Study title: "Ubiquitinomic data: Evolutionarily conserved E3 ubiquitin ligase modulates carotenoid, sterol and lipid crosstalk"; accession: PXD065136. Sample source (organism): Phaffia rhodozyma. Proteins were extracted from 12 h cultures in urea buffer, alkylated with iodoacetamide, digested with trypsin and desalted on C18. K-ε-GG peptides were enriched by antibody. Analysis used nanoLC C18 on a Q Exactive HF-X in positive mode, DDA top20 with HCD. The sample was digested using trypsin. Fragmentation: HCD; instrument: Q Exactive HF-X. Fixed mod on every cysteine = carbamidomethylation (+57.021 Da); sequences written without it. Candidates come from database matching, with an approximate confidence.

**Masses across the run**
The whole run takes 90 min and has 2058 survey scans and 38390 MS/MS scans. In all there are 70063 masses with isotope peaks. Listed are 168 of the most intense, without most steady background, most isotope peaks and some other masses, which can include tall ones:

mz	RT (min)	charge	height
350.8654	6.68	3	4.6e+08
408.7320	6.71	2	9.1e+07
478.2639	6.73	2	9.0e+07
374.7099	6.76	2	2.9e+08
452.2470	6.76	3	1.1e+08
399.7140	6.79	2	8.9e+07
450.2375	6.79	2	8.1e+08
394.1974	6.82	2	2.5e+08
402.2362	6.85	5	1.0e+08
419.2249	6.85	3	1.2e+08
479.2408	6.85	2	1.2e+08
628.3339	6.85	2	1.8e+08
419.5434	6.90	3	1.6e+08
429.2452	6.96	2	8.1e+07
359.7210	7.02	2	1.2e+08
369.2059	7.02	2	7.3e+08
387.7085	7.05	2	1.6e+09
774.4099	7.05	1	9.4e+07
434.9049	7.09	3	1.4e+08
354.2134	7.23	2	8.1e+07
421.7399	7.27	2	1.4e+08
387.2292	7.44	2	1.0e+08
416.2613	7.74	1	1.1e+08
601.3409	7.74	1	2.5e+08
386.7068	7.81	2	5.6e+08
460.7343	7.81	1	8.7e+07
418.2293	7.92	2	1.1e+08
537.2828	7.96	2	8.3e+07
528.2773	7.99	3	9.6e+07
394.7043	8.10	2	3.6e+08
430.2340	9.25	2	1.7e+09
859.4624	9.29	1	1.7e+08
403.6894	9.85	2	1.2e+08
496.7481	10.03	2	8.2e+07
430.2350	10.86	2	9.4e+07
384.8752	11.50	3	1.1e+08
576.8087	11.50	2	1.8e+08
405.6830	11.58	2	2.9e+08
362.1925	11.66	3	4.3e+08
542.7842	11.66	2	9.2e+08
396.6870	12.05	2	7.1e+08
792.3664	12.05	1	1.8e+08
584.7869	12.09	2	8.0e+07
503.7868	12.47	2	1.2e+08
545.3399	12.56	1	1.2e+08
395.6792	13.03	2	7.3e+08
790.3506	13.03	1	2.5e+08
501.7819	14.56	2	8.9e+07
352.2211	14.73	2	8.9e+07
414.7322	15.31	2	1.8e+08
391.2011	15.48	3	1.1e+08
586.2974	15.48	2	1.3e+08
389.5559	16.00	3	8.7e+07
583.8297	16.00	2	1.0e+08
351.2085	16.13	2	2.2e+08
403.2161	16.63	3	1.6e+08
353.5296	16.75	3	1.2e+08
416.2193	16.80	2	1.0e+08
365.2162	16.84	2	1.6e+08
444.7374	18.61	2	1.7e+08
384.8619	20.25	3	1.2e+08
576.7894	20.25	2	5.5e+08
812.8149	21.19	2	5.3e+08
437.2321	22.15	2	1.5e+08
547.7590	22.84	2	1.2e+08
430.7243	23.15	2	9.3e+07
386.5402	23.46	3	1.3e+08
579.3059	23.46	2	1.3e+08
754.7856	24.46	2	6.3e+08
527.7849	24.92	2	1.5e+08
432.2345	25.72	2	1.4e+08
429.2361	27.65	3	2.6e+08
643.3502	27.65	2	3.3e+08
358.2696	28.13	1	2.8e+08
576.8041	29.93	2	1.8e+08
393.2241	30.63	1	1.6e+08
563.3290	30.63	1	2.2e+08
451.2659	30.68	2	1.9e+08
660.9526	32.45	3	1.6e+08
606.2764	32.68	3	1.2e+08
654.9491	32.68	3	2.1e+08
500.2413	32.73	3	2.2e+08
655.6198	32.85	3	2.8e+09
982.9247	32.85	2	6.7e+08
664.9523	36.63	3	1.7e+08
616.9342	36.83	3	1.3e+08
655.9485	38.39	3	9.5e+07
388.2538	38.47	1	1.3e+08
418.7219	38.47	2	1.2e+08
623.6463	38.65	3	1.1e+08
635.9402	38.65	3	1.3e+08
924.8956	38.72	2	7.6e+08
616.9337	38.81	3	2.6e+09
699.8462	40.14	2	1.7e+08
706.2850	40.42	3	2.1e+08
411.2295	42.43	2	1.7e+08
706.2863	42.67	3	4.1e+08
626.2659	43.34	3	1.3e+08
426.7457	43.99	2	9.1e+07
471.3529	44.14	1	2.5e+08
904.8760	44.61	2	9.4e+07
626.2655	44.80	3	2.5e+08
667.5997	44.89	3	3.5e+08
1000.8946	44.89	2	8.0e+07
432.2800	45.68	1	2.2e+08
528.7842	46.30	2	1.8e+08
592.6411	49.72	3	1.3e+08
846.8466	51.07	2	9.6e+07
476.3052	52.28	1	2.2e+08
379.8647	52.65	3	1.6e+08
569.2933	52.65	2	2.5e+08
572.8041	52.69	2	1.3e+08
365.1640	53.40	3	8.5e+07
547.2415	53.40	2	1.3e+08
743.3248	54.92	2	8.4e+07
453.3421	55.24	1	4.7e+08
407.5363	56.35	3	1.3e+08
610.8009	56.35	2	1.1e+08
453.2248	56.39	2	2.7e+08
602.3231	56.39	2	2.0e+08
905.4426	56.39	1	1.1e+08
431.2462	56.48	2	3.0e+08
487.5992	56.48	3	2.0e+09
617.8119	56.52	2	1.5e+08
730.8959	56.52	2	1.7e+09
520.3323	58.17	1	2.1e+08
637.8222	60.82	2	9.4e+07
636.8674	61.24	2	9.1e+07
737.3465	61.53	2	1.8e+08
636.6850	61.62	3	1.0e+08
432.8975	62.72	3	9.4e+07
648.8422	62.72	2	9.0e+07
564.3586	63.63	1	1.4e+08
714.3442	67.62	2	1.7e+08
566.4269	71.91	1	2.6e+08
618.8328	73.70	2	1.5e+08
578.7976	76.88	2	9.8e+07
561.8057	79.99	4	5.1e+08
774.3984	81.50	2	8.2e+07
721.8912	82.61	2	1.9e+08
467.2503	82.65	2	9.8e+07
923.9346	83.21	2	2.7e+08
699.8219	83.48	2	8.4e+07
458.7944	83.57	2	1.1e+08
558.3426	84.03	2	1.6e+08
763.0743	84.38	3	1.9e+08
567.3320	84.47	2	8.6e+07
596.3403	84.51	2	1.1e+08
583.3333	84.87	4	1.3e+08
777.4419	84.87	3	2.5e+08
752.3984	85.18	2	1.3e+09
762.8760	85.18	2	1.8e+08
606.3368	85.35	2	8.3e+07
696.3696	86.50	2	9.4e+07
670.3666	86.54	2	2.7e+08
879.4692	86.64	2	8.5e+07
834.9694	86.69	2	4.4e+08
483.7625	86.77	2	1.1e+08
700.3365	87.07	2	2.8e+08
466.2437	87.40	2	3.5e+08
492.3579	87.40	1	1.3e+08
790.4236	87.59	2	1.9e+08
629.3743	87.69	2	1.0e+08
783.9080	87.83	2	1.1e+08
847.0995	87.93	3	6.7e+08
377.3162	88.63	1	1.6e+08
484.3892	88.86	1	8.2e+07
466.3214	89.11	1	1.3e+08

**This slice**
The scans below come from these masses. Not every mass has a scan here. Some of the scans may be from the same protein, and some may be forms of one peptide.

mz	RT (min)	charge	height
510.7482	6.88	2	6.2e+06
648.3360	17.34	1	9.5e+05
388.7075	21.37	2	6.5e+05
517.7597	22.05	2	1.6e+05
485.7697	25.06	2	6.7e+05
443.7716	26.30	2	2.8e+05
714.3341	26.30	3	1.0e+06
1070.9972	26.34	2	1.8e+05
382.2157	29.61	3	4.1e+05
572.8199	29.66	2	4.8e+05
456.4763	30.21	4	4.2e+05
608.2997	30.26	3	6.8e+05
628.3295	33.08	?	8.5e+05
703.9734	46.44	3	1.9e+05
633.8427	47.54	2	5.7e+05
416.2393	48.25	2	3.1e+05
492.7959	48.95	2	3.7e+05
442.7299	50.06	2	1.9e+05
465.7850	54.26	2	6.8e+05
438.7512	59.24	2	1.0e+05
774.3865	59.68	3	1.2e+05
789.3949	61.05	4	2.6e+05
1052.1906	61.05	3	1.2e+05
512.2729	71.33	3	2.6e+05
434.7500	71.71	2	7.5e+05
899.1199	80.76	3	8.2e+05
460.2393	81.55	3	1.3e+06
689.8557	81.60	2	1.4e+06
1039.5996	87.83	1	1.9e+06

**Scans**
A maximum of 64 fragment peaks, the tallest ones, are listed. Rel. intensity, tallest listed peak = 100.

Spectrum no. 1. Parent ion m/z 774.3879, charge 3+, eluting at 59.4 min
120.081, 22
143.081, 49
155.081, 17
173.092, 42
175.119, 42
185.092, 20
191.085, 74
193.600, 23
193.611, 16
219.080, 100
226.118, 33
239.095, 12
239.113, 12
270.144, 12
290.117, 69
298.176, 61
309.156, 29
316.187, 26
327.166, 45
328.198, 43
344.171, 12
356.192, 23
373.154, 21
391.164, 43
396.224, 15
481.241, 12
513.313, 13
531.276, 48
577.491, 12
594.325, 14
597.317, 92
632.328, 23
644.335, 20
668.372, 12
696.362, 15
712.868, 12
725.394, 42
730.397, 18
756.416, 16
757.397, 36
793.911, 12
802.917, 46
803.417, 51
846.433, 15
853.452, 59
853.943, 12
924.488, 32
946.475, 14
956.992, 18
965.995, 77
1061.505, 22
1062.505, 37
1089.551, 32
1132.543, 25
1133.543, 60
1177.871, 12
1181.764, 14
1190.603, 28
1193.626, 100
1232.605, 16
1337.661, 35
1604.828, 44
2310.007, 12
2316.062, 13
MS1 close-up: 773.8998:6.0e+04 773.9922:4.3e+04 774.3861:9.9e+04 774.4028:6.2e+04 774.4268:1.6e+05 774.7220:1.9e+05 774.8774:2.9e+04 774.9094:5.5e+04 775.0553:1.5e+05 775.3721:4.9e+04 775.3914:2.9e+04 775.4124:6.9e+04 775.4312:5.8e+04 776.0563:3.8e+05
Peptide call: SMATPGATPGIFTGGTK(gg)TPSAEK
Chance of being right: 90%
Protein: Ph domain protein (A0A0F7SI44, Phaffia rhodozyma)
Fragment assignments: 219.080 = b_2, 965.995 = y_19++, 191.085 = a_2, 290.117 = b_3, 803.417 = y_15++ 13C, 531.276 = y_5, 802.917 = y_15++, 327.166 = internal-ATPG, 1604.828 = y_15, 391.164 = b_4, 1337.661 = y_12, 226.118 = internal-PGA, 1089.551 = y_10, 1190.603 = y_11, 632.328 = y_6, 120.081 = imm(F), 373.154 = b_4-H2O, 956.992 = y_19-H2O++, 1232.605 = b_13, 270.144 = internal-ATP, 481.241 = internal-PGATPG, 793.911 = y_15-H2O++

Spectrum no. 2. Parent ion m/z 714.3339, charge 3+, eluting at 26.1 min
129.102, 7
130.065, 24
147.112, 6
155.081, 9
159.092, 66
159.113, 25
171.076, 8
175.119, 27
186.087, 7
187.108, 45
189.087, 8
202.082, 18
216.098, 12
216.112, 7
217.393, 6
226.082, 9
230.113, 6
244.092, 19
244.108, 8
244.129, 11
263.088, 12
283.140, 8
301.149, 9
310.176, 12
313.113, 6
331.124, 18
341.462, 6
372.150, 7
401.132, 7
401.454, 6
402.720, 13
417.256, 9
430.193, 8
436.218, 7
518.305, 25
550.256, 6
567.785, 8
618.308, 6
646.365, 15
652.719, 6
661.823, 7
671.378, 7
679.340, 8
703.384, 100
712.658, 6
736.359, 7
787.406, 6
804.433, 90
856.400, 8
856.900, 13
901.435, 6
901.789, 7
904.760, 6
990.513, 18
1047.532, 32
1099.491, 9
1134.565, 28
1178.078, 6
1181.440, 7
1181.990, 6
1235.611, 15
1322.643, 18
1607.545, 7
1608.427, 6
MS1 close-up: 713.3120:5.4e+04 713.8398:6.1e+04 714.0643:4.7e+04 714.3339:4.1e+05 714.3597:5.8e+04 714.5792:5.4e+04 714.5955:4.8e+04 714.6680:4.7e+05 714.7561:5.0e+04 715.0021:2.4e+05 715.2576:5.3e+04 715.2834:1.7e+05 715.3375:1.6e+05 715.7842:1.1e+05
Peptide call: VSNESNSTSTSGWTGQTK(gg)R
Chance of being right: 99%
Protein: Ph domain protein (A0A0F7SI44, Phaffia rhodozyma)
Fragment assignments: 703.384 = y_5, 804.433 = y_6, 159.092 = imm(W), 187.108 = b_2, 1047.532 = y_8, 1134.565 = y_9, 175.119 = y_1, 518.305 = y_3, 159.113 = a_2, 244.092 = internal-NE, 990.513 = y_7, 1322.643 = y_11, 202.082 = internal-SN, 331.124 = internal-SNE, 1235.611 = y_10, 646.365 = y_4, 402.720 = y_6++, 856.900 = y_15++ 13C, 216.098 = internal-NE-CO, 417.256 = y_2, 301.149 = b_3, 226.082 = internal-NE-H2O, 856.400 = y_15++, 189.087 = internal-ST, 171.076 = internal-ST-H2O, 430.193 = b_4, 283.140 = b_3-H2O, 244.108 = internal-GW, 567.785 = y_9++, 216.112 = internal-GW-CO, 661.823 = y_11++, 186.087 = internal-GQ, 230.113 = internal-QT, 313.113 = internal-SNE-H2O, 787.406 = y_6-NH3, 618.308 = y_10++

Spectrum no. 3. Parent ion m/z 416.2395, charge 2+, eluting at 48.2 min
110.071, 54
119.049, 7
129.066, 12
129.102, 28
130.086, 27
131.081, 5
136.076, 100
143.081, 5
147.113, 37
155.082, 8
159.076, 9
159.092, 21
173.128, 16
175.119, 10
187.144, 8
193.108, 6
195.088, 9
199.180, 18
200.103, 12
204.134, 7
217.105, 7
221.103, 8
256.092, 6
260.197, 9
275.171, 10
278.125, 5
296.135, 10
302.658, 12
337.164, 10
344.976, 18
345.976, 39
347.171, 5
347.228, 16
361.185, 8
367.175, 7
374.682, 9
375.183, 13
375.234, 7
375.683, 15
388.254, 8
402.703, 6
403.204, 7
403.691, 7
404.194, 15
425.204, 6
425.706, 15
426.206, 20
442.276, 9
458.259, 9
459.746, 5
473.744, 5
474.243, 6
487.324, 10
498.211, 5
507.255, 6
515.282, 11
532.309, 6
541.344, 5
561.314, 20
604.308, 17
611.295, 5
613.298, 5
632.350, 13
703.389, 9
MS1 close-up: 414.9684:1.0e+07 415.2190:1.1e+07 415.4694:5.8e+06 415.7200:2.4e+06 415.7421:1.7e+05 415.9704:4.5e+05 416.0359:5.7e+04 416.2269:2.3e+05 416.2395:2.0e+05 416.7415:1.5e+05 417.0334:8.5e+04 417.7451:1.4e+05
Peptide call: TGWVIAGK
Chance of being right: 99%
Protein: Uncharacterized protein (A0A0F7SPY9, Phaffia rhodozyma)
Fragment assignments: 147.113 = y_1, 129.102 = y_1-H2O, 130.086 = y_1-NH3, 159.092 = imm(W), 487.324 = y_5, 275.171 = y_3, 159.076 = b_2, 388.254 = y_4, 204.134 = y_2, 131.081 = a_2
Apparently also in the isolation window: TGHAMLHTLYGQSLK, 4+, precursor 414.97. Ions: 260.197 = y_2, 296.135 = b_3, 347.228 = y_3, 367.175 = b_4, 498.211 = b_5, 532.309 = y_5, 611.295 = b_6

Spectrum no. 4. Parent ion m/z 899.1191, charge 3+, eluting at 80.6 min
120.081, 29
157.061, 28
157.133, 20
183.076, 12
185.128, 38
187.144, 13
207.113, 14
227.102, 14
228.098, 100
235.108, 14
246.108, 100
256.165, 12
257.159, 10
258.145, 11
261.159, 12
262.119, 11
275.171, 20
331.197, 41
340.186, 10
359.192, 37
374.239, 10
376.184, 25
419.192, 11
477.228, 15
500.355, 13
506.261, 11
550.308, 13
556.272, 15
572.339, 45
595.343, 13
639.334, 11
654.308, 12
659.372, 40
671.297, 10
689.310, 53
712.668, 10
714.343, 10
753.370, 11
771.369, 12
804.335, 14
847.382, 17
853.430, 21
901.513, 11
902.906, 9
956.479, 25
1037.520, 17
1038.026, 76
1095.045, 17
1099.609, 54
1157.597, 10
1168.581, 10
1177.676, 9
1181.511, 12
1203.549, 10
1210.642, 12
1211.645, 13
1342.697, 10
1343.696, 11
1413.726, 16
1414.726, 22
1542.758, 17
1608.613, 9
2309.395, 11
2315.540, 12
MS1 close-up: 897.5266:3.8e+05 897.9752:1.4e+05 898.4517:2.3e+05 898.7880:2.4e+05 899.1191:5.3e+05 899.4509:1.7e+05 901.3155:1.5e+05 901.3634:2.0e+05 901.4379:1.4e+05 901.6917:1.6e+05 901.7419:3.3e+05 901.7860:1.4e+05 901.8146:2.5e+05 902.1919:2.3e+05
Peptide call: SSAIFNPSFSLEADQPTK(gg)SPTVQK picked at isotope +2
Chance of being right: 75%
Also possible: SSAIFN(deam)PSFSLEADQPTK(gg)SPTVQK picked at isotope +1 (20%)
Protein: Ph domain protein (A0A0F7SI44, Phaffia rhodozyma)
Fragment assignments (best match): 228.098 = b_3-H2O, 246.108 = b_3, 1038.026 = y_18++ 13C, 1099.609 = y_9, 572.339 = y_5, 331.197 = a_4, 659.372 = y_6, 185.128 = internal-AI, 359.192 = b_4, 120.081 = imm(F), 157.061 = b_2-H2O, 1414.726 = y_12 13C, 275.171 = y_2, 157.133 = internal-AI-CO, 1037.520 = y_18++, 1413.726 = y_12, 235.108 = internal-SF, 207.113 = internal-SF-CO, 550.308 = y_9++, 1211.645 = y_10-NH3 13C, 1210.642 = y_10-NH3, 261.159 = internal-IF, 901.513 = y_7, 258.145 = y_2-NH3, 1343.696 = y_11 13C, 419.192 = internal-PSFS, 262.119 = internal-FN, 506.261 = b_5, 1342.697 = y_11, 374.239 = y_3, 257.159 = y_2-H2O

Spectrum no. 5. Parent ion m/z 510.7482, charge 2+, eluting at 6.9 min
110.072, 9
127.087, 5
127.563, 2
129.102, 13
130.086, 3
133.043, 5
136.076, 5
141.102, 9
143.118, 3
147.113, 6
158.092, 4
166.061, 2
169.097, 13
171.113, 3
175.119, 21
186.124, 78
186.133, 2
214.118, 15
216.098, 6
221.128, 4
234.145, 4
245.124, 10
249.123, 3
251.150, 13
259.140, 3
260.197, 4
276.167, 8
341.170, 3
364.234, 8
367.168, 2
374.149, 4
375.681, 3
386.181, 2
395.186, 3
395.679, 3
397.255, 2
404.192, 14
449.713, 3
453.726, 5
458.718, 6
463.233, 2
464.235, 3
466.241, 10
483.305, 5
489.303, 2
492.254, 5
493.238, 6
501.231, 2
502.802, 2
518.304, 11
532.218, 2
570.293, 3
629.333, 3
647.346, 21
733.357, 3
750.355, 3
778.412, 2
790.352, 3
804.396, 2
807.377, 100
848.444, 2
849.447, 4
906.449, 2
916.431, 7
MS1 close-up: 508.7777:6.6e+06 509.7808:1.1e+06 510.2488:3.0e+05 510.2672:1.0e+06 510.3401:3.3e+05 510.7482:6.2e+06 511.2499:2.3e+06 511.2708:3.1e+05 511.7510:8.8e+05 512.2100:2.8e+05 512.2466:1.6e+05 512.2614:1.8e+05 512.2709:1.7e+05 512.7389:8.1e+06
Peptide call: NVCEK(gg)TR
Chance of being right: 99%
Protein: Coatomer subunit zeta (A0A0F7SVV9, Phaffia rhodozyma)
Fragment assignments: 807.377 = y_5, 186.124 = a_2, 175.119 = y_1, 647.346 = y_4, 214.118 = b_2, 404.192 = y_5++, 518.304 = y_3, 276.167 = y_2, 453.726 = y_6++, 133.043 = imm(C(cam)), 158.092 = y_1-NH3, 374.149 = b_3, 790.352 = y_5-NH3, 395.679 = y_5-NH3++, 629.333 = y_4-H2O, 395.186 = y_5-H2O++, 259.140 = y_2-NH3, 906.449 = y_6, 532.218 = internal-CEK(gg)

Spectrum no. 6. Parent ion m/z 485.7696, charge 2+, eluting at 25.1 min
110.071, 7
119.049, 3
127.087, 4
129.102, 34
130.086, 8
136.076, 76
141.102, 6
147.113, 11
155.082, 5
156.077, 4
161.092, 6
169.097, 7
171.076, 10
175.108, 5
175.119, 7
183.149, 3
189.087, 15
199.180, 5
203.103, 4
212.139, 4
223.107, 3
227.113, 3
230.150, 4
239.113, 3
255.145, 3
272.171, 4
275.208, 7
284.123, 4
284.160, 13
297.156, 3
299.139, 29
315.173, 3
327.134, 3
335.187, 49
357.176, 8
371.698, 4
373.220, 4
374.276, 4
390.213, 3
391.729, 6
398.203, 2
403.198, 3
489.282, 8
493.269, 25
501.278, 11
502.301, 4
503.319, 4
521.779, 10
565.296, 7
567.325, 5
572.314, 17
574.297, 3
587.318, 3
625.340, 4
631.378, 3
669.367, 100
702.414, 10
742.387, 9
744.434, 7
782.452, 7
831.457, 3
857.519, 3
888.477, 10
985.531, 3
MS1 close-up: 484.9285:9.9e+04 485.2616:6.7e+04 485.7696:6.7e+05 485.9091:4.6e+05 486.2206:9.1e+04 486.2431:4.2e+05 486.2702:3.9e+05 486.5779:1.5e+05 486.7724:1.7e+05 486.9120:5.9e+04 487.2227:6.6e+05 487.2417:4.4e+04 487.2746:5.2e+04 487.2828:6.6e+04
Peptide call: TSLPAQTPR
Chance of being right: 99%
Protein: Oxysterol-binding protein (A0A0F7SVN1, Phaffia rhodozyma)
Fragment assignments: 669.367 = y_6, 335.187 = y_6++, 572.314 = y_5, 189.087 = b_2, 284.160 = b_3-H2O, 501.278 = y_4, 171.076 = b_2-H2O, 782.452 = y_7, 175.119 = y_1, 391.729 = y_7++, 161.092 = a_2, 373.220 = y_3, 272.171 = y_2, 297.156 = internal-PAQ, 255.145 = y_2-NH3, 398.203 = internal-PAQT
Apparently also in the isolation window: YYSGPGEAQEVKK, 3+, precursor 485.91. Ions: 147.113 = y_1, 275.208 = y_2, 327.134 = b_2, 374.276 = y_3, 503.319 = y_4, 631.378 = y_5, 702.414 = y_6, 831.457 = y_7, 888.477 = y_8, 985.531 = y_9

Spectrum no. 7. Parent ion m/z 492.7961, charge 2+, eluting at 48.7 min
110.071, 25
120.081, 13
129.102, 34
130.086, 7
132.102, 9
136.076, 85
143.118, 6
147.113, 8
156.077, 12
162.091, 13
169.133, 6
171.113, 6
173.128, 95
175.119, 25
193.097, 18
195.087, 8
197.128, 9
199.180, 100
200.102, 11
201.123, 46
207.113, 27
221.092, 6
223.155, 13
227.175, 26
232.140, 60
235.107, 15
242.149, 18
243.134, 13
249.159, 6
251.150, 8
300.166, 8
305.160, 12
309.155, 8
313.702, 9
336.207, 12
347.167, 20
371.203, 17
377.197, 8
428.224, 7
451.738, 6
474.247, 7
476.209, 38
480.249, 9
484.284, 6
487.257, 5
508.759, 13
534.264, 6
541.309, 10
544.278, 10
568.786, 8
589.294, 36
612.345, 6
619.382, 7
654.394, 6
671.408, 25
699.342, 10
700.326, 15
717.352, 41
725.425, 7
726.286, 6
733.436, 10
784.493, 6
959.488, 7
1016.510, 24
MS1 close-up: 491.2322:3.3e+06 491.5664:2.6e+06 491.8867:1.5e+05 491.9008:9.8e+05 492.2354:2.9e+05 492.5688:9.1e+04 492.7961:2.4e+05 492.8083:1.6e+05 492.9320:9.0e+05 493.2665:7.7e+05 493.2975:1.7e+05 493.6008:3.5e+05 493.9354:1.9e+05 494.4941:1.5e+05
Peptide call: LGK(gg)QIAQL
Chance of being right: 90%
Protein: Coatomer subunit zeta (A0A0F7SVV9, Phaffia rhodozyma)
Fragment assignments: 242.149 = y_2-H2O, 243.134 = y_2-NH3, 541.309 = b_4, 132.102 = y_1, 725.425 = b_6, 143.118 = a_2, 654.394 = b_5, 484.284 = prec-NH3++, 171.113 = b_2

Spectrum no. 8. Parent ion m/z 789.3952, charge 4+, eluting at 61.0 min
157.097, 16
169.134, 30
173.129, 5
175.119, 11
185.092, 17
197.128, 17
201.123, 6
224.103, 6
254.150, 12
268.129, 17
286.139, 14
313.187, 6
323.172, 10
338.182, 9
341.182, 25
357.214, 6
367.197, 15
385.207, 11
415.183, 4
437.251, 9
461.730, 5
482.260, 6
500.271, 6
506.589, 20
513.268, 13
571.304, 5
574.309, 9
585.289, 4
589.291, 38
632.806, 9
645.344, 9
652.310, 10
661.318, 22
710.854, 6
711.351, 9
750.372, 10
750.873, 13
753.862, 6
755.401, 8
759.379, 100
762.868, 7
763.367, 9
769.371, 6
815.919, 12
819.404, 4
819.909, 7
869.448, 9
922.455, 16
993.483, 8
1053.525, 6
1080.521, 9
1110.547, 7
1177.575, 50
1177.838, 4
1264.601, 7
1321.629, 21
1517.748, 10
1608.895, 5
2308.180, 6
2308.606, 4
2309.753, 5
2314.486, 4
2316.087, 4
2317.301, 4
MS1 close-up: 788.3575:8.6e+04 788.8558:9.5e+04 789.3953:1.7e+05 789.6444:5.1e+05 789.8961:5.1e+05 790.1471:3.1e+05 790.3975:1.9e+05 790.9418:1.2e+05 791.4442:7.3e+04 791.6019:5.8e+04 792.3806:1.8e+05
Peptide call: SPTVQK(gg)NPSGPSTELPVGSPSAYNAHVYR
Chance of being right: 99%
Protein: Ph domain protein (A0A0F7SI44, Phaffia rhodozyma)
Fragment assignments: 1177.575 = y_10, 589.291 = y_10++, 169.134 = internal-PV-CO, 341.182 = internal-PVGS, 661.318 = y_12++, 1321.629 = y_12, 506.589 = y_14+++, 268.129 = b_3-H2O, 197.128 = internal-PV, 185.092 = b_2, 157.097 = a_2, 922.455 = y_7, 367.197 = b_4-H2O, 286.139 = b_3, 513.268 = b_5, 750.873 = y_14-H2O++ 13C, 254.150 = internal-PVG, 815.919 = y_15++, 385.207 = b_4, 175.119 = y_1, 1517.748 = y_14, 652.310 = y_12-H2O++, 750.372 = y_14-H2O++, 338.182 = y_2, 869.448 = b_7, 645.344 = y_5, 437.251 = y_3, 574.309 = y_4, 711.351 = y_13++ 13C, 763.367 = b_14++ 13C, 1080.521 = y_9, 632.806 = y_11++, 993.483 = y_8, 755.401 = b_6, 819.909 = b_15++ 13C, 1264.601 = y_11, 1110.547 = b_10, 762.868 = b_14++, 1053.525 = b_9, 201.123 = internal-TV, 357.214 = a_4, 753.862 = b_14-H2O++, 710.854 = y_13++, 173.129 = internal-TV-CO, 461.730 = y_7++, 819.404 = b_15++, 415.183 = internal-PSTE

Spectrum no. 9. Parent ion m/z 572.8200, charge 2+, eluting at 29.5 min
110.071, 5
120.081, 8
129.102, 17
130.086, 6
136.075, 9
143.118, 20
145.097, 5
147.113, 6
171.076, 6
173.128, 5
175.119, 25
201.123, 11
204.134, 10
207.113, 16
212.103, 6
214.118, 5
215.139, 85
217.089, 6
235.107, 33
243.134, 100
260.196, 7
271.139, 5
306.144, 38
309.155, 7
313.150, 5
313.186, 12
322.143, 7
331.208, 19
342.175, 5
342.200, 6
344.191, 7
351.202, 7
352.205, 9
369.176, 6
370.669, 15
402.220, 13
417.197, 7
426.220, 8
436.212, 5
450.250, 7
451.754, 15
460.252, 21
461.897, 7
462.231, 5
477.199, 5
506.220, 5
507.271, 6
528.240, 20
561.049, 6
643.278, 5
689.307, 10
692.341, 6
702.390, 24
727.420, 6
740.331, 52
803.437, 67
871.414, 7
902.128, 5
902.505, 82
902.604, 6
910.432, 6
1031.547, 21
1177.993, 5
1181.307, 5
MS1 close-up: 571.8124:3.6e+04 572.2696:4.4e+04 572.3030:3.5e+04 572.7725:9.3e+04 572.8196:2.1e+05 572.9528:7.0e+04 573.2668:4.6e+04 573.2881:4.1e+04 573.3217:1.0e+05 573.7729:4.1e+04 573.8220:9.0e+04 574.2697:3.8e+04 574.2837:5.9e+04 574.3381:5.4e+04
Peptide call: IEVTK(gg)EGVR
Chance of being right: 99%
Protein: DNA sliding clamp PCNA (A0A0F7SJ74, Phaffia rhodozyma)
Fragment assignments: 243.134 = b_2, 215.139 = a_2, 902.505 = y_7, 803.437 = y_6, 175.119 = y_1, 702.390 = y_5, 1031.547 = y_8, 460.252 = y_4, 331.208 = y_3, 451.754 = y_7++, 402.220 = y_6++, 201.123 = internal-VT, 344.191 = internal-TK(gg), 507.271 = y_8-H2O++, 342.200 = b_3, 173.128 = internal-VT-CO

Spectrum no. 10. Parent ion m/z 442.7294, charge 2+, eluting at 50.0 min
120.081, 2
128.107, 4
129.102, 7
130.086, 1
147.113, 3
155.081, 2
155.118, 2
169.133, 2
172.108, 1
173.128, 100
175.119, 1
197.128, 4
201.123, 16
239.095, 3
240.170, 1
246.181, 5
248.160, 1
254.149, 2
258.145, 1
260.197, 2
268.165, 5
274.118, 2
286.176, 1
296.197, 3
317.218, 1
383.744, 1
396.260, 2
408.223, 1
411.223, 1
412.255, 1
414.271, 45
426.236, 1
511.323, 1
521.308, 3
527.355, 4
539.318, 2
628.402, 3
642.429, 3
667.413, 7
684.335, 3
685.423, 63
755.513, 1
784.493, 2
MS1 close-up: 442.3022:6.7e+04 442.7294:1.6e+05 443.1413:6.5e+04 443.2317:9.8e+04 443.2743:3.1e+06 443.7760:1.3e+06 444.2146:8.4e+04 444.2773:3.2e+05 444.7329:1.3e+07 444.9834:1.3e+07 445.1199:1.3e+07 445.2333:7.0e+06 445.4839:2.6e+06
Peptide call: SISWYTK
Chance of being right: 90%
Protein: Extracellular protein SEL-1 and related proteins (A0A0F7SRE5, Phaffia rhodozyma)
Fragment assignments: 173.128 = a_2, 201.123 = b_2, 129.102 = y_1-H2O, 684.335 = y_5, 147.113 = y_1, 248.160 = y_2, 411.223 = y_3, 130.086 = y_1-NH3
Apparently also in the isolation window: TVGTLPGLK, 2+, precursor 443.27. Ions: 258.145 = b_3, 260.197 = y_2, 317.218 = y_3, 414.271 = y_4, 527.355 = y_5, 628.402 = y_6, 685.423 = y_7, 784.493 = y_8

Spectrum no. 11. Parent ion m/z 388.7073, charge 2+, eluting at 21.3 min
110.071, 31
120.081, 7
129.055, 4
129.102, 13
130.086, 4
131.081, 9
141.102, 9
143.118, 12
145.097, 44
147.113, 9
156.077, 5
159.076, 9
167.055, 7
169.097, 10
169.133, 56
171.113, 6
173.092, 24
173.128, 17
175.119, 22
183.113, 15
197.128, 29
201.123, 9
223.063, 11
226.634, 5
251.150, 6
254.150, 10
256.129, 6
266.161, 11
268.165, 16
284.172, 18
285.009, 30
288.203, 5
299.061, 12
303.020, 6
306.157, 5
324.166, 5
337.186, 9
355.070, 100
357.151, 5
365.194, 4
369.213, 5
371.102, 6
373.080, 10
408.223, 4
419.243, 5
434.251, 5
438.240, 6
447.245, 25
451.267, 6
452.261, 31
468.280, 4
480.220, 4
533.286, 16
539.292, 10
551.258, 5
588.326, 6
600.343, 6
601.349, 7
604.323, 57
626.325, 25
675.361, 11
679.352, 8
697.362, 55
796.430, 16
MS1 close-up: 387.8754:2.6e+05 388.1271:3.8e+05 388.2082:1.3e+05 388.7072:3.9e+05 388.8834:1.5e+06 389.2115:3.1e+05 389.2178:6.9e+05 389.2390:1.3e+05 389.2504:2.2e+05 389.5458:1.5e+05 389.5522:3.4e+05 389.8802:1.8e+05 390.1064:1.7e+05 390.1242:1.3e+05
Peptide call: TAANMLR
Chance of being right: 99%
Protein: Ph domain protein (A0A0F7SI44, Phaffia rhodozyma)
Fragment assignments: 604.323 = y_5, 145.097 = a_2, 173.092 = b_2, 175.119 = y_1, 533.286 = y_4, 675.361 = y_6, 419.243 = y_3, 288.203 = y_2
Apparently also in the isolation window: LSAPVASSPAHK, 3+, precursor 388.88. Ions: 147.113 = y_1, 201.123 = b_2, 284.172 = y_2, 369.213 = b_4, 452.261 = y_4, 468.280 = b_5, 539.292 = y_5, 626.325 = y_6, 697.362 = y_7, 796.430 = y_8

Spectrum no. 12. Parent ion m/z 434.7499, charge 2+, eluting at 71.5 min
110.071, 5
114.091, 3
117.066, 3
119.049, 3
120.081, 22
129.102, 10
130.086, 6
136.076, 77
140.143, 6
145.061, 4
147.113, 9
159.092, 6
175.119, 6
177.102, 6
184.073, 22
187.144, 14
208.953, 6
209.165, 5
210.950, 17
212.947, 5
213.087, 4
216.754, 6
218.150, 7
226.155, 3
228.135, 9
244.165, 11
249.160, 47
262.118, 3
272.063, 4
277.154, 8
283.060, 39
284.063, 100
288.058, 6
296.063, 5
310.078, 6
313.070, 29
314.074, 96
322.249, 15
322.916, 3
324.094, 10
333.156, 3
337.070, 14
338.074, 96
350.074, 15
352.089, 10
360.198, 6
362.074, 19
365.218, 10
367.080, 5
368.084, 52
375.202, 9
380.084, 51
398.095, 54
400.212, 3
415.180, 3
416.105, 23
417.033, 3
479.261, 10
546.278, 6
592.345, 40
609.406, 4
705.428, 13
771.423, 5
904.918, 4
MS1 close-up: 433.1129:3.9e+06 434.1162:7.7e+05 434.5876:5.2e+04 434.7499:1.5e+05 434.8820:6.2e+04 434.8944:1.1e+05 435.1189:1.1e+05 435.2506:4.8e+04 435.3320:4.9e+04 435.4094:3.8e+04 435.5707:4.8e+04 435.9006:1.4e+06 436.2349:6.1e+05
Peptide call: YLLNFAK
Chance of being right: 99%
Protein: DNA sliding clamp PCNA (A0A0F7SJ74, Phaffia rhodozyma)
Fragment assignments: 136.076 = imm(Y), 249.160 = a_2, 592.345 = y_5, 120.081 = imm(F), 705.428 = y_6, 129.102 = y_1-H2O, 365.218 = y_3, 479.261 = y_4, 147.113 = y_1, 375.202 = internal-LNF, 277.154 = b_2, 218.150 = y_2, 130.086 = y_1-NH3, 333.156 = internal-NFA

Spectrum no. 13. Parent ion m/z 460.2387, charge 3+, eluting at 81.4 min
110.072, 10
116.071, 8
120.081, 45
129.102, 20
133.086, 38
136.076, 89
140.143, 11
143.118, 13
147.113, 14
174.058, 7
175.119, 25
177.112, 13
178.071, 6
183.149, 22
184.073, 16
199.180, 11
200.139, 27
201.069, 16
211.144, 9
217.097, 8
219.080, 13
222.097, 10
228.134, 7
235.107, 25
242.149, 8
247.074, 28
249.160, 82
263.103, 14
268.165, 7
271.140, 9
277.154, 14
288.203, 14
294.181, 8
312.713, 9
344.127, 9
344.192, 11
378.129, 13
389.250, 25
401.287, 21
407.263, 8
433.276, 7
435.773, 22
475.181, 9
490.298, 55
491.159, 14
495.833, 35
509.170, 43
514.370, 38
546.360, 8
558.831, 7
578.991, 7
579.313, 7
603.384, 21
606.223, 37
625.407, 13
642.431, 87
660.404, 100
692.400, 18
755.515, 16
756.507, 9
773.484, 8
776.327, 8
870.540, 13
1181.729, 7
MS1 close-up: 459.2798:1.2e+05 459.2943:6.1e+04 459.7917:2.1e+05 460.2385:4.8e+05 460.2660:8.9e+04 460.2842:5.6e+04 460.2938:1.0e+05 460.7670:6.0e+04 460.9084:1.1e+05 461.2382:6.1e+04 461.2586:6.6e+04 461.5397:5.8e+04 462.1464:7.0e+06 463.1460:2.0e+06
Peptide call: MDFDPLGLTK(gg)K
Chance of being right: 99%
Protein: Ph domain protein (A0A0F7SI44, Phaffia rhodozyma)
Fragment assignments: 660.404 = y_5, 490.298 = y_3, 120.081 = imm(F), 509.170 = b_4, 606.223 = b_5, 247.074 = b_2, 389.250 = y_2, 435.773 = y_7++, 603.384 = y_4, 129.102 = y_1-H2O, 147.113 = y_1, 491.159 = b_4-H2O, 219.080 = a_2, 378.129 = internal-DFD, 870.540 = y_7, 475.181 = internal-DFDP, 773.484 = y_6, 776.327 = b_7, 268.165 = internal-PLG
Apparently also in the isolation window: YLQLILR, 2+, precursor 459.79. Ions: 175.119 = y_1, 277.154 = b_2, 288.203 = y_2, 401.287 = y_3, 514.370 = y_4, 642.431 = y_5, 755.515 = y_6

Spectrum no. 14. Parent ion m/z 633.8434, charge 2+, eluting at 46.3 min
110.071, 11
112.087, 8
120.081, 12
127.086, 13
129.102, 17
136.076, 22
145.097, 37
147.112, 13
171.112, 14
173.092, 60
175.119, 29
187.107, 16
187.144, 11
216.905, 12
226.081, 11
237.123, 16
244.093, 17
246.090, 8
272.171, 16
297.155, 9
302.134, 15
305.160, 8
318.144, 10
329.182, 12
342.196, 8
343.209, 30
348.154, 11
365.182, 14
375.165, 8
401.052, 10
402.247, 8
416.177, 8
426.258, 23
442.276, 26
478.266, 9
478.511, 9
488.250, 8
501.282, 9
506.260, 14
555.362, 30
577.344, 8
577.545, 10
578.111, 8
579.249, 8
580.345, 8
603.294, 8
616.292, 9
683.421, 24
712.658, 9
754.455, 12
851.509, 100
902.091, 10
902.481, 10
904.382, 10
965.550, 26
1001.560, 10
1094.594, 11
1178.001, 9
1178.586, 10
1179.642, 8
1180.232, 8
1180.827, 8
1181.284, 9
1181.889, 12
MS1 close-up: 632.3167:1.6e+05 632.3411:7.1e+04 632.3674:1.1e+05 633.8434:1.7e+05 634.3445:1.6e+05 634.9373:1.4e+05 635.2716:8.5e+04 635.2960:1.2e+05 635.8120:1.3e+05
Peptide call: TAENPAQIVAPR
Chance of being right: 99%
Protein: Ph domain protein (A0A0F7SI44, Phaffia rhodozyma)
Fragment assignments: 851.509 = y_8, 173.092 = b_2, 145.097 = a_2, 343.209 = y_3, 555.362 = y_5, 175.119 = y_1, 442.276 = y_4, 965.550 = y_9, 683.421 = y_6, 426.258 = y_8++, 244.093 = internal-EN, 272.171 = y_2, 302.134 = b_3, 171.112 = internal-VA, 754.455 = y_7, 226.081 = internal-EN-H2O, 1094.594 = y_10, 297.155 = internal-PAQ, 580.345 = internal-PAQIVA, 416.177 = b_4, 112.087 = imm(R-NH3)

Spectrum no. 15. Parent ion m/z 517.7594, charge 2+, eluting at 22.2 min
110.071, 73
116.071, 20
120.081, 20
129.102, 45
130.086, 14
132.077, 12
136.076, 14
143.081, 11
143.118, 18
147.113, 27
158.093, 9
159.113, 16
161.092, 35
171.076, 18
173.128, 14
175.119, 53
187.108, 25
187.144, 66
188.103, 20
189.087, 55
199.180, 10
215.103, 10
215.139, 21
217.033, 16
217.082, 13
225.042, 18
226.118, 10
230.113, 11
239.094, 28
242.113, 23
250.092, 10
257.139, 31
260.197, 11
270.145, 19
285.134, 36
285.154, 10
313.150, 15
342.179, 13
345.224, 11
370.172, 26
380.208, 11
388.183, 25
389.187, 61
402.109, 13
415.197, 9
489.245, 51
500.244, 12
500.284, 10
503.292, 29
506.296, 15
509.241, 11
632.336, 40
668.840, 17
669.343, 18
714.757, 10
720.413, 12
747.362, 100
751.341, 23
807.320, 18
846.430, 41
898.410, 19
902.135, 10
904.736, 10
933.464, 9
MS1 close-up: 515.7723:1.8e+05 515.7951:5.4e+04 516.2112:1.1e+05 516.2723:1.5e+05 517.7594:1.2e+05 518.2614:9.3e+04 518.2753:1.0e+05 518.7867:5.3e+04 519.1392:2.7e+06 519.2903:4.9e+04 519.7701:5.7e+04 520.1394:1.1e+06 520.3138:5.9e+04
Peptide call: TSVDEGTGIR
Chance of being right: 99%
Protein: Ph domain protein (A0A0F7SI44, Phaffia rhodozyma)
Fragment assignments: 747.362 = y_7, 189.087 = b_2, 175.119 = y_1, 846.430 = y_8, 632.336 = y_6, 161.092 = a_2, 503.292 = y_5, 270.145 = b_3-H2O, 171.076 = b_2-H2O, 509.241 = prec-NH3++, 345.224 = y_3, 933.464 = y_9, 158.093 = y_1-NH3

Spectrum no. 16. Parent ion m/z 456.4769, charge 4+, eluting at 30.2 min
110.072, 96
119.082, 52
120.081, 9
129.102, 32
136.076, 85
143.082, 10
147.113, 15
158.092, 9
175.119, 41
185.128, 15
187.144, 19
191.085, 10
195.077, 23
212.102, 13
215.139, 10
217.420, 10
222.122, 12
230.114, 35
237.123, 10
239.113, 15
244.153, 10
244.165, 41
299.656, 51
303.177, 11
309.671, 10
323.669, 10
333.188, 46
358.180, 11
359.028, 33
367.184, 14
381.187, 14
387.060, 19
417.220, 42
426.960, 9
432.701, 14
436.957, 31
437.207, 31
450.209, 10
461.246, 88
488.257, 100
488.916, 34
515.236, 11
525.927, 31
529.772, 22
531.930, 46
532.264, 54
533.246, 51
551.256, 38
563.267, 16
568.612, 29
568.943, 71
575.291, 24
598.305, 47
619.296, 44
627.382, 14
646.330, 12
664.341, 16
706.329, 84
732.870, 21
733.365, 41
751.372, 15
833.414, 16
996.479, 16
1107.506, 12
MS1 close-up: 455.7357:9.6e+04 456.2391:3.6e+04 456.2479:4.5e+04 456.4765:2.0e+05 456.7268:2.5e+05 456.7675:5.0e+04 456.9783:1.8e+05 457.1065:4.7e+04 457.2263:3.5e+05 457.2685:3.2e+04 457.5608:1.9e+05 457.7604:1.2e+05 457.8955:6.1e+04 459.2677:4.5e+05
Peptide call: TQESYRPSLYHQASR
Chance of being right: 99%
Protein: Ph domain protein (A0A0F7SI44, Phaffia rhodozyma)
Fragment assignments: 110.072 = imm(H), 461.246 = y_4, 136.076 = imm(Y), 532.264 = y_13+++ 13C, 299.656 = y_5++, 598.305 = y_5, 333.188 = y_3, 531.930 = y_13+++, 175.119 = y_1, 230.114 = b_2, 488.916 = y_12+++, 529.772 = y_9++, 732.870 = y_12++, 381.187 = y_6++, 212.102 = b_2-H2O, 222.122 = y_4-H2O++, 158.092 = y_1-NH3
Apparently also in the isolation window: HTGPGTLSMANAGR, 3+, precursor 457.23. Ions: 239.113 = b_2, 303.177 = y_3, 417.220 = y_4, 450.209 = b_5, 488.257 = y_5, 551.256 = b_6, 619.296 = y_6, 664.341 = b_7, 706.329 = y_7, 751.372 = b_8

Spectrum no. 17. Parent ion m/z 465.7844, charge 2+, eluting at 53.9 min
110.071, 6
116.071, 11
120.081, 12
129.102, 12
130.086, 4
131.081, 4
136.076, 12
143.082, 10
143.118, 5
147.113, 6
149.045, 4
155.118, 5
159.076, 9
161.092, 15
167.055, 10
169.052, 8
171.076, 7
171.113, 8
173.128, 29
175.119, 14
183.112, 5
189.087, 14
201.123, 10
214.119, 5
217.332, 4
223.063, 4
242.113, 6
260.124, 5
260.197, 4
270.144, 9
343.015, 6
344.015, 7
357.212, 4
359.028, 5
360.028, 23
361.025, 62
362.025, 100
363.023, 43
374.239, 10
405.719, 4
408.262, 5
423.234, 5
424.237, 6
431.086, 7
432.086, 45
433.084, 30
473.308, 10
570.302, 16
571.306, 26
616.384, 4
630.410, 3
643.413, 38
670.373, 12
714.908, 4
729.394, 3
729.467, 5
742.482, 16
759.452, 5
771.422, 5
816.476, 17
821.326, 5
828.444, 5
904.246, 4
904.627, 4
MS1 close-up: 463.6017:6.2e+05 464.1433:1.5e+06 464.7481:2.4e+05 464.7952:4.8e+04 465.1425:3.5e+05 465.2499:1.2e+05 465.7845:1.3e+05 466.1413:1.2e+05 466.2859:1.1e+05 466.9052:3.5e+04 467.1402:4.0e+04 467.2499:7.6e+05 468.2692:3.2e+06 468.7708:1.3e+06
Peptide call: STVGLVNLK
Chance of being right: 99%
Protein: Uncharacterized conserved protein XAP-5 (A0A0F7SXE2, Phaffia rhodozyma)
Fragment assignments: 643.413 = y_6, 742.482 = y_7, 161.092 = a_2, 189.087 = b_2, 129.102 = y_1-H2O, 374.239 = y_3, 473.308 = y_4, 270.144 = b_3-H2O, 171.076 = b_2-H2O, 147.113 = y_1, 260.197 = y_2, 130.086 = y_1-NH3, 357.212 = y_3-NH3

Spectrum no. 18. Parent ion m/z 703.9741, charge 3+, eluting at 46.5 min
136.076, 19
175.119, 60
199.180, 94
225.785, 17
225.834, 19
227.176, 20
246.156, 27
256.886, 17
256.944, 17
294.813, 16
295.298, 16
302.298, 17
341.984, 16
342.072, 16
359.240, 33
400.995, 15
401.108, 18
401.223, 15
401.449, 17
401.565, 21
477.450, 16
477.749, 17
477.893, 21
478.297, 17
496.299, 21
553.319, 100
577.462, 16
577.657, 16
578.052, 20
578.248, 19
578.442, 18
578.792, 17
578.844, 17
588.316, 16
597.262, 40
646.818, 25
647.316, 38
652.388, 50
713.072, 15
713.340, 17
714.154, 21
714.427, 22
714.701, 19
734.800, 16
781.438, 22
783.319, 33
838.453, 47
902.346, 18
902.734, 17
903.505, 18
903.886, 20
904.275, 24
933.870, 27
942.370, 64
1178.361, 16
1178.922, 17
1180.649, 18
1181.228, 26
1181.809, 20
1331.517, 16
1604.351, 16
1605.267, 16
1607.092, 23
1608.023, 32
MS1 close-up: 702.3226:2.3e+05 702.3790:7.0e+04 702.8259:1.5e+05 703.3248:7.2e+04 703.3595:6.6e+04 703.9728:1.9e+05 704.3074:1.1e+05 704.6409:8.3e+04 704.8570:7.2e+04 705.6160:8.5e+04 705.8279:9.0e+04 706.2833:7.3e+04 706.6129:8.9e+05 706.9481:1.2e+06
Peptide call: LIGTCPHCSYNFCSTHR
Chance of being right: 90%
Protein: Nuclear protein (A0A0F7SRD4, Phaffia rhodozyma)
Fragment assignments: 199.180 = a_2, 942.370 = y_15++, 175.119 = y_1, 783.319 = y_12++, 933.870 = y_15-NH3++, 227.176 = b_2, 136.076 = imm(Y), 1331.517 = y_10, 734.800 = y_11++

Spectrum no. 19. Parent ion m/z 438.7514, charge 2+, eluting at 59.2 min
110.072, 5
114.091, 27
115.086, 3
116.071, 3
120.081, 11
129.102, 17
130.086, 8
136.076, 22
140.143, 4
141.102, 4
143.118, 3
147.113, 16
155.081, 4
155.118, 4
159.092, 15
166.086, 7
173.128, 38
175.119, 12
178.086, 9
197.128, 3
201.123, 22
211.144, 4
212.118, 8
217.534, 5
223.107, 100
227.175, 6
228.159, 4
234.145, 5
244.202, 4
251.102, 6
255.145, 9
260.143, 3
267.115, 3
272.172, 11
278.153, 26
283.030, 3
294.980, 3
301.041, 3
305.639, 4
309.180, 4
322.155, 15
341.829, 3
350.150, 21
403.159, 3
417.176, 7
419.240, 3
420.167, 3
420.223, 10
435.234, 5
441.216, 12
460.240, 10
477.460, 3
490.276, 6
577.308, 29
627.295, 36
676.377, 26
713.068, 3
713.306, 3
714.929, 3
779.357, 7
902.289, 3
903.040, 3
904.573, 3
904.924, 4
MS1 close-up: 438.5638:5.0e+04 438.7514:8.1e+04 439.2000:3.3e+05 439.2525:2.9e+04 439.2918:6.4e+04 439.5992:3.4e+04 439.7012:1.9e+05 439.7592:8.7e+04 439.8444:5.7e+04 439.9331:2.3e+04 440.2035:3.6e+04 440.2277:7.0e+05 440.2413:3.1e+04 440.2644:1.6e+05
Peptide call: SLVSAFPR
Chance of being right: 99%
Protein: Ph domain protein (A0A0F7SI44, Phaffia rhodozyma)
Fragment assignments: 173.128 = a_2, 577.308 = y_5, 676.377 = y_6, 201.123 = b_2, 175.119 = y_1, 120.081 = imm(F), 272.172 = y_2, 255.145 = y_2-NH3, 490.276 = y_4, 419.240 = y_3

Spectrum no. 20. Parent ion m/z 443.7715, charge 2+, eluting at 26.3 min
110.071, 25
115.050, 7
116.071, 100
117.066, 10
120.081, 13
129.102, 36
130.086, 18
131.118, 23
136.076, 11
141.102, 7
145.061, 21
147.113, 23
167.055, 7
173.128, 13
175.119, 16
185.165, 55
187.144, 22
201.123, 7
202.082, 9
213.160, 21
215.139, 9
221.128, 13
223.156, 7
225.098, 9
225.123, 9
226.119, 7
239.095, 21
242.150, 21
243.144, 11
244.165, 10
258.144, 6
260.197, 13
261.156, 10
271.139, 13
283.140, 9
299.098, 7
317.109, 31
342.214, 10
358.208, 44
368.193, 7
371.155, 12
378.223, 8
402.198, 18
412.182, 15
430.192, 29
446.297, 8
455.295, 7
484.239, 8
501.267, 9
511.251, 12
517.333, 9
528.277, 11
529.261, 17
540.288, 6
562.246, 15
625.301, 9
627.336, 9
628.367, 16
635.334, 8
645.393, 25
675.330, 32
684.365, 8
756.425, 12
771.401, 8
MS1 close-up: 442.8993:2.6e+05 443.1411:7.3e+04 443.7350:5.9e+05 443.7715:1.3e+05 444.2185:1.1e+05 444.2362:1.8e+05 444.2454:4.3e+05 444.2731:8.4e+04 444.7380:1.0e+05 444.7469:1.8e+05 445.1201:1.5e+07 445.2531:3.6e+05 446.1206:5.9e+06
Peptide call: LQQASVLK
Chance of being right: 99%
Protein: DNA sliding clamp PCNA (A0A0F7SJ74, Phaffia rhodozyma)
Fragment assignments: 129.102 = y_1-H2O, 645.393 = y_6, 147.113 = y_1, 242.150 = b_2, 130.086 = y_1-NH3, 628.367 = y_6-NH3, 260.197 = y_2, 511.251 = b_5-NH3, 756.425 = y_7-NH3, 528.277 = b_5, 342.214 = a_3, 517.333 = y_5, 215.139 = y_4-NH3++, 225.123 = b_2-NH3, 378.223 = y_7-H2O++, 446.297 = y_4, 258.144 = internal-ASV

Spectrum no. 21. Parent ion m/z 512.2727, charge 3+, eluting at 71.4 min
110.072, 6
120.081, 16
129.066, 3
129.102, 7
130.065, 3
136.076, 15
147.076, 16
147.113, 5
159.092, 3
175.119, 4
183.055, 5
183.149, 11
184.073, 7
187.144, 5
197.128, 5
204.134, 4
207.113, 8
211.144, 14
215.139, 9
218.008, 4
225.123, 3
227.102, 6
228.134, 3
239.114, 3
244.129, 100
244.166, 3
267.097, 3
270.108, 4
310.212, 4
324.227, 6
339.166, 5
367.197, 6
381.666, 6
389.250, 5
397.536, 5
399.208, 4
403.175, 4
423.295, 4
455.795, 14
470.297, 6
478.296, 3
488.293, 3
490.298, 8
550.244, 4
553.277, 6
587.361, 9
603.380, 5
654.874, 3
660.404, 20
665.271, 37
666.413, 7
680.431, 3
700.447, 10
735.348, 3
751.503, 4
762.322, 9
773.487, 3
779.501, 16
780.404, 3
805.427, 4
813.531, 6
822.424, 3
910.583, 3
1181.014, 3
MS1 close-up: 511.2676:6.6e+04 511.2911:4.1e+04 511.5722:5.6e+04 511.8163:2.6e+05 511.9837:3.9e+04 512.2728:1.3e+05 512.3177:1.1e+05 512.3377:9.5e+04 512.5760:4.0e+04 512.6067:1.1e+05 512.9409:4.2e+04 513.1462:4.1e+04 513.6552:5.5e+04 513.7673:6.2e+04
Relative to scan 13, the neutral mass is about 156.10 Da heavier. Recurring here: scan 13's y_1, y_2, y_3, y_4, y_5 and y_6. Moved by the same mass: that scan's b_2 to 403.175 (b_3 here), b_4 to 665.271 (b_5 here), b_5 to 762.322 (b_6 here).
Peptide call: RMDFDPLGLTK(gg)K
Chance of being right: 98%
Protein: Ph domain protein (A0A0F7SI44, Phaffia rhodozyma)
Fragment assignments: 665.271 = b_5, 660.404 = y_5, 120.081 = imm(F), 762.322 = b_6, 490.298 = y_3, 129.102 = y_1-H2O, 381.666 = b_6++, 147.113 = y_1, 603.380 = y_4, 389.250 = y_2, 550.244 = b_4, 403.175 = b_3, 773.487 = y_6

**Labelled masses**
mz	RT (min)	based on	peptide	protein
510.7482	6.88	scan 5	NVCEK(gg)TR	Coatomer subunit zeta (A0A0F7SVV9)
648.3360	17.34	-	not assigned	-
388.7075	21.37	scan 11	TAANMLR	Ph domain protein (A0A0F7SI44)
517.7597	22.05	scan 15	TSVDEGTGIR	Ph domain protein (A0A0F7SI44)
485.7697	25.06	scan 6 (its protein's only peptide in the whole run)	TSLPAQTPR	Oxysterol-binding protein (A0A0F7SVN1) (rests on one peptide)
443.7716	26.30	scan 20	LQQASVLK	DNA sliding clamp PCNA (A0A0F7SJ74)
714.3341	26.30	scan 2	VSNESNSTSTSGWTGQTK(gg)R	Ph domain protein (A0A0F7SI44)
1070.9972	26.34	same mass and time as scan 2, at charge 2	VSNESNSTSTSGWTGQTK(gg)R	Ph domain protein (A0A0F7SI44)
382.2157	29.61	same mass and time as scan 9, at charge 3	IEVTK(gg)EGVR	DNA sliding clamp PCNA (A0A0F7SJ74)
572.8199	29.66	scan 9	IEVTK(gg)EGVR	DNA sliding clamp PCNA (A0A0F7SJ74)
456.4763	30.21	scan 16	TQESYRPSLYHQASR	Ph domain protein (A0A0F7SI44)
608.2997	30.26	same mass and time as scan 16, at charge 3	TQESYRPSLYHQASR	Ph domain protein (A0A0F7SI44)
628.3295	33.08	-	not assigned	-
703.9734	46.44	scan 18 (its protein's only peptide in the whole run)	LIGTCPHCSYNFCSTHR	Nuclear protein (A0A0F7SRD4) (rests on one peptide)
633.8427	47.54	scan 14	TAENPAQIVAPR	Ph domain protein (A0A0F7SI44)
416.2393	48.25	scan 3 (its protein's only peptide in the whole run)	TGWVIAGK	Uncharacterized protein (A0A0F7SPY9) (rests on one peptide)
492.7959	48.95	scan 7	LGK(gg)QIAQL	Coatomer subunit zeta (A0A0F7SVV9)
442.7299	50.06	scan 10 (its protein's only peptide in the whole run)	SISWYTK	Extracellular protein SEL-1 and related proteins (A0A0F7SRE5) (rests on one peptide)
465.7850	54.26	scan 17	STVGLVNLK	Uncharacterized conserved protein XAP-5 (A0A0F7SXE2)
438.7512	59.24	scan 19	SLVSAFPR	Ph domain protein (A0A0F7SI44)
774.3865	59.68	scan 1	SMATPGATPGIFTGGTK(gg)TPSAEK	Ph domain protein (A0A0F7SI44)
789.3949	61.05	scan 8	SPTVQK(gg)NPSGPSTELPVGSPSAYNAHVYR	Ph domain protein (A0A0F7SI44)
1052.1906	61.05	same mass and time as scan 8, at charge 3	SPTVQK(gg)NPSGPSTELPVGSPSAYNAHVYR	Ph domain protein (A0A0F7SI44)
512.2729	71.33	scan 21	RMDFDPLGLTK(gg)K	Ph domain protein (A0A0F7SI44)
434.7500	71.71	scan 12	YLLNFAK	DNA sliding clamp PCNA (A0A0F7SJ74)
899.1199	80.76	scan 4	SSAIFNPSFSLEADQPTK(gg)SPTVQK picked at isotope +2 (uncertain)	Ph domain protein (A0A0F7SI44)
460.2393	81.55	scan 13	MDFDPLGLTK(gg)K	Ph domain protein (A0A0F7SI44)
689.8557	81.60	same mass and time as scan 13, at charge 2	MDFDPLGLTK(gg)K	Ph domain protein (A0A0F7SI44)
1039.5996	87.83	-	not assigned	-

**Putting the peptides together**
- Scans 1, 2, 4, 8, 11, 13, 14, 15, 16, 19 and 21: 11 peptides of Ph domain protein (A0A0F7SI44, Phaffia rhodozyma). These scans cover residues 695-704, 770-781, 976-983, 1069-1087, 1231-1253, 1397-1411, 1423-1434, 1451-1497 and 1723-1729 of its 1956 residues.
- Scans 5 and 7: 2 peptides of Coatomer subunit zeta (A0A0F7SVV9, Phaffia rhodozyma). These scans cover residues 63-69 and 192-199 of its 199 residues.
- Scans 9, 12 and 20: 3 peptides of DNA sliding clamp PCNA (A0A0F7SJ74, Phaffia rhodozyma). These scans cover residues 6-13, 160-168 and 328-334 of its 374 residues.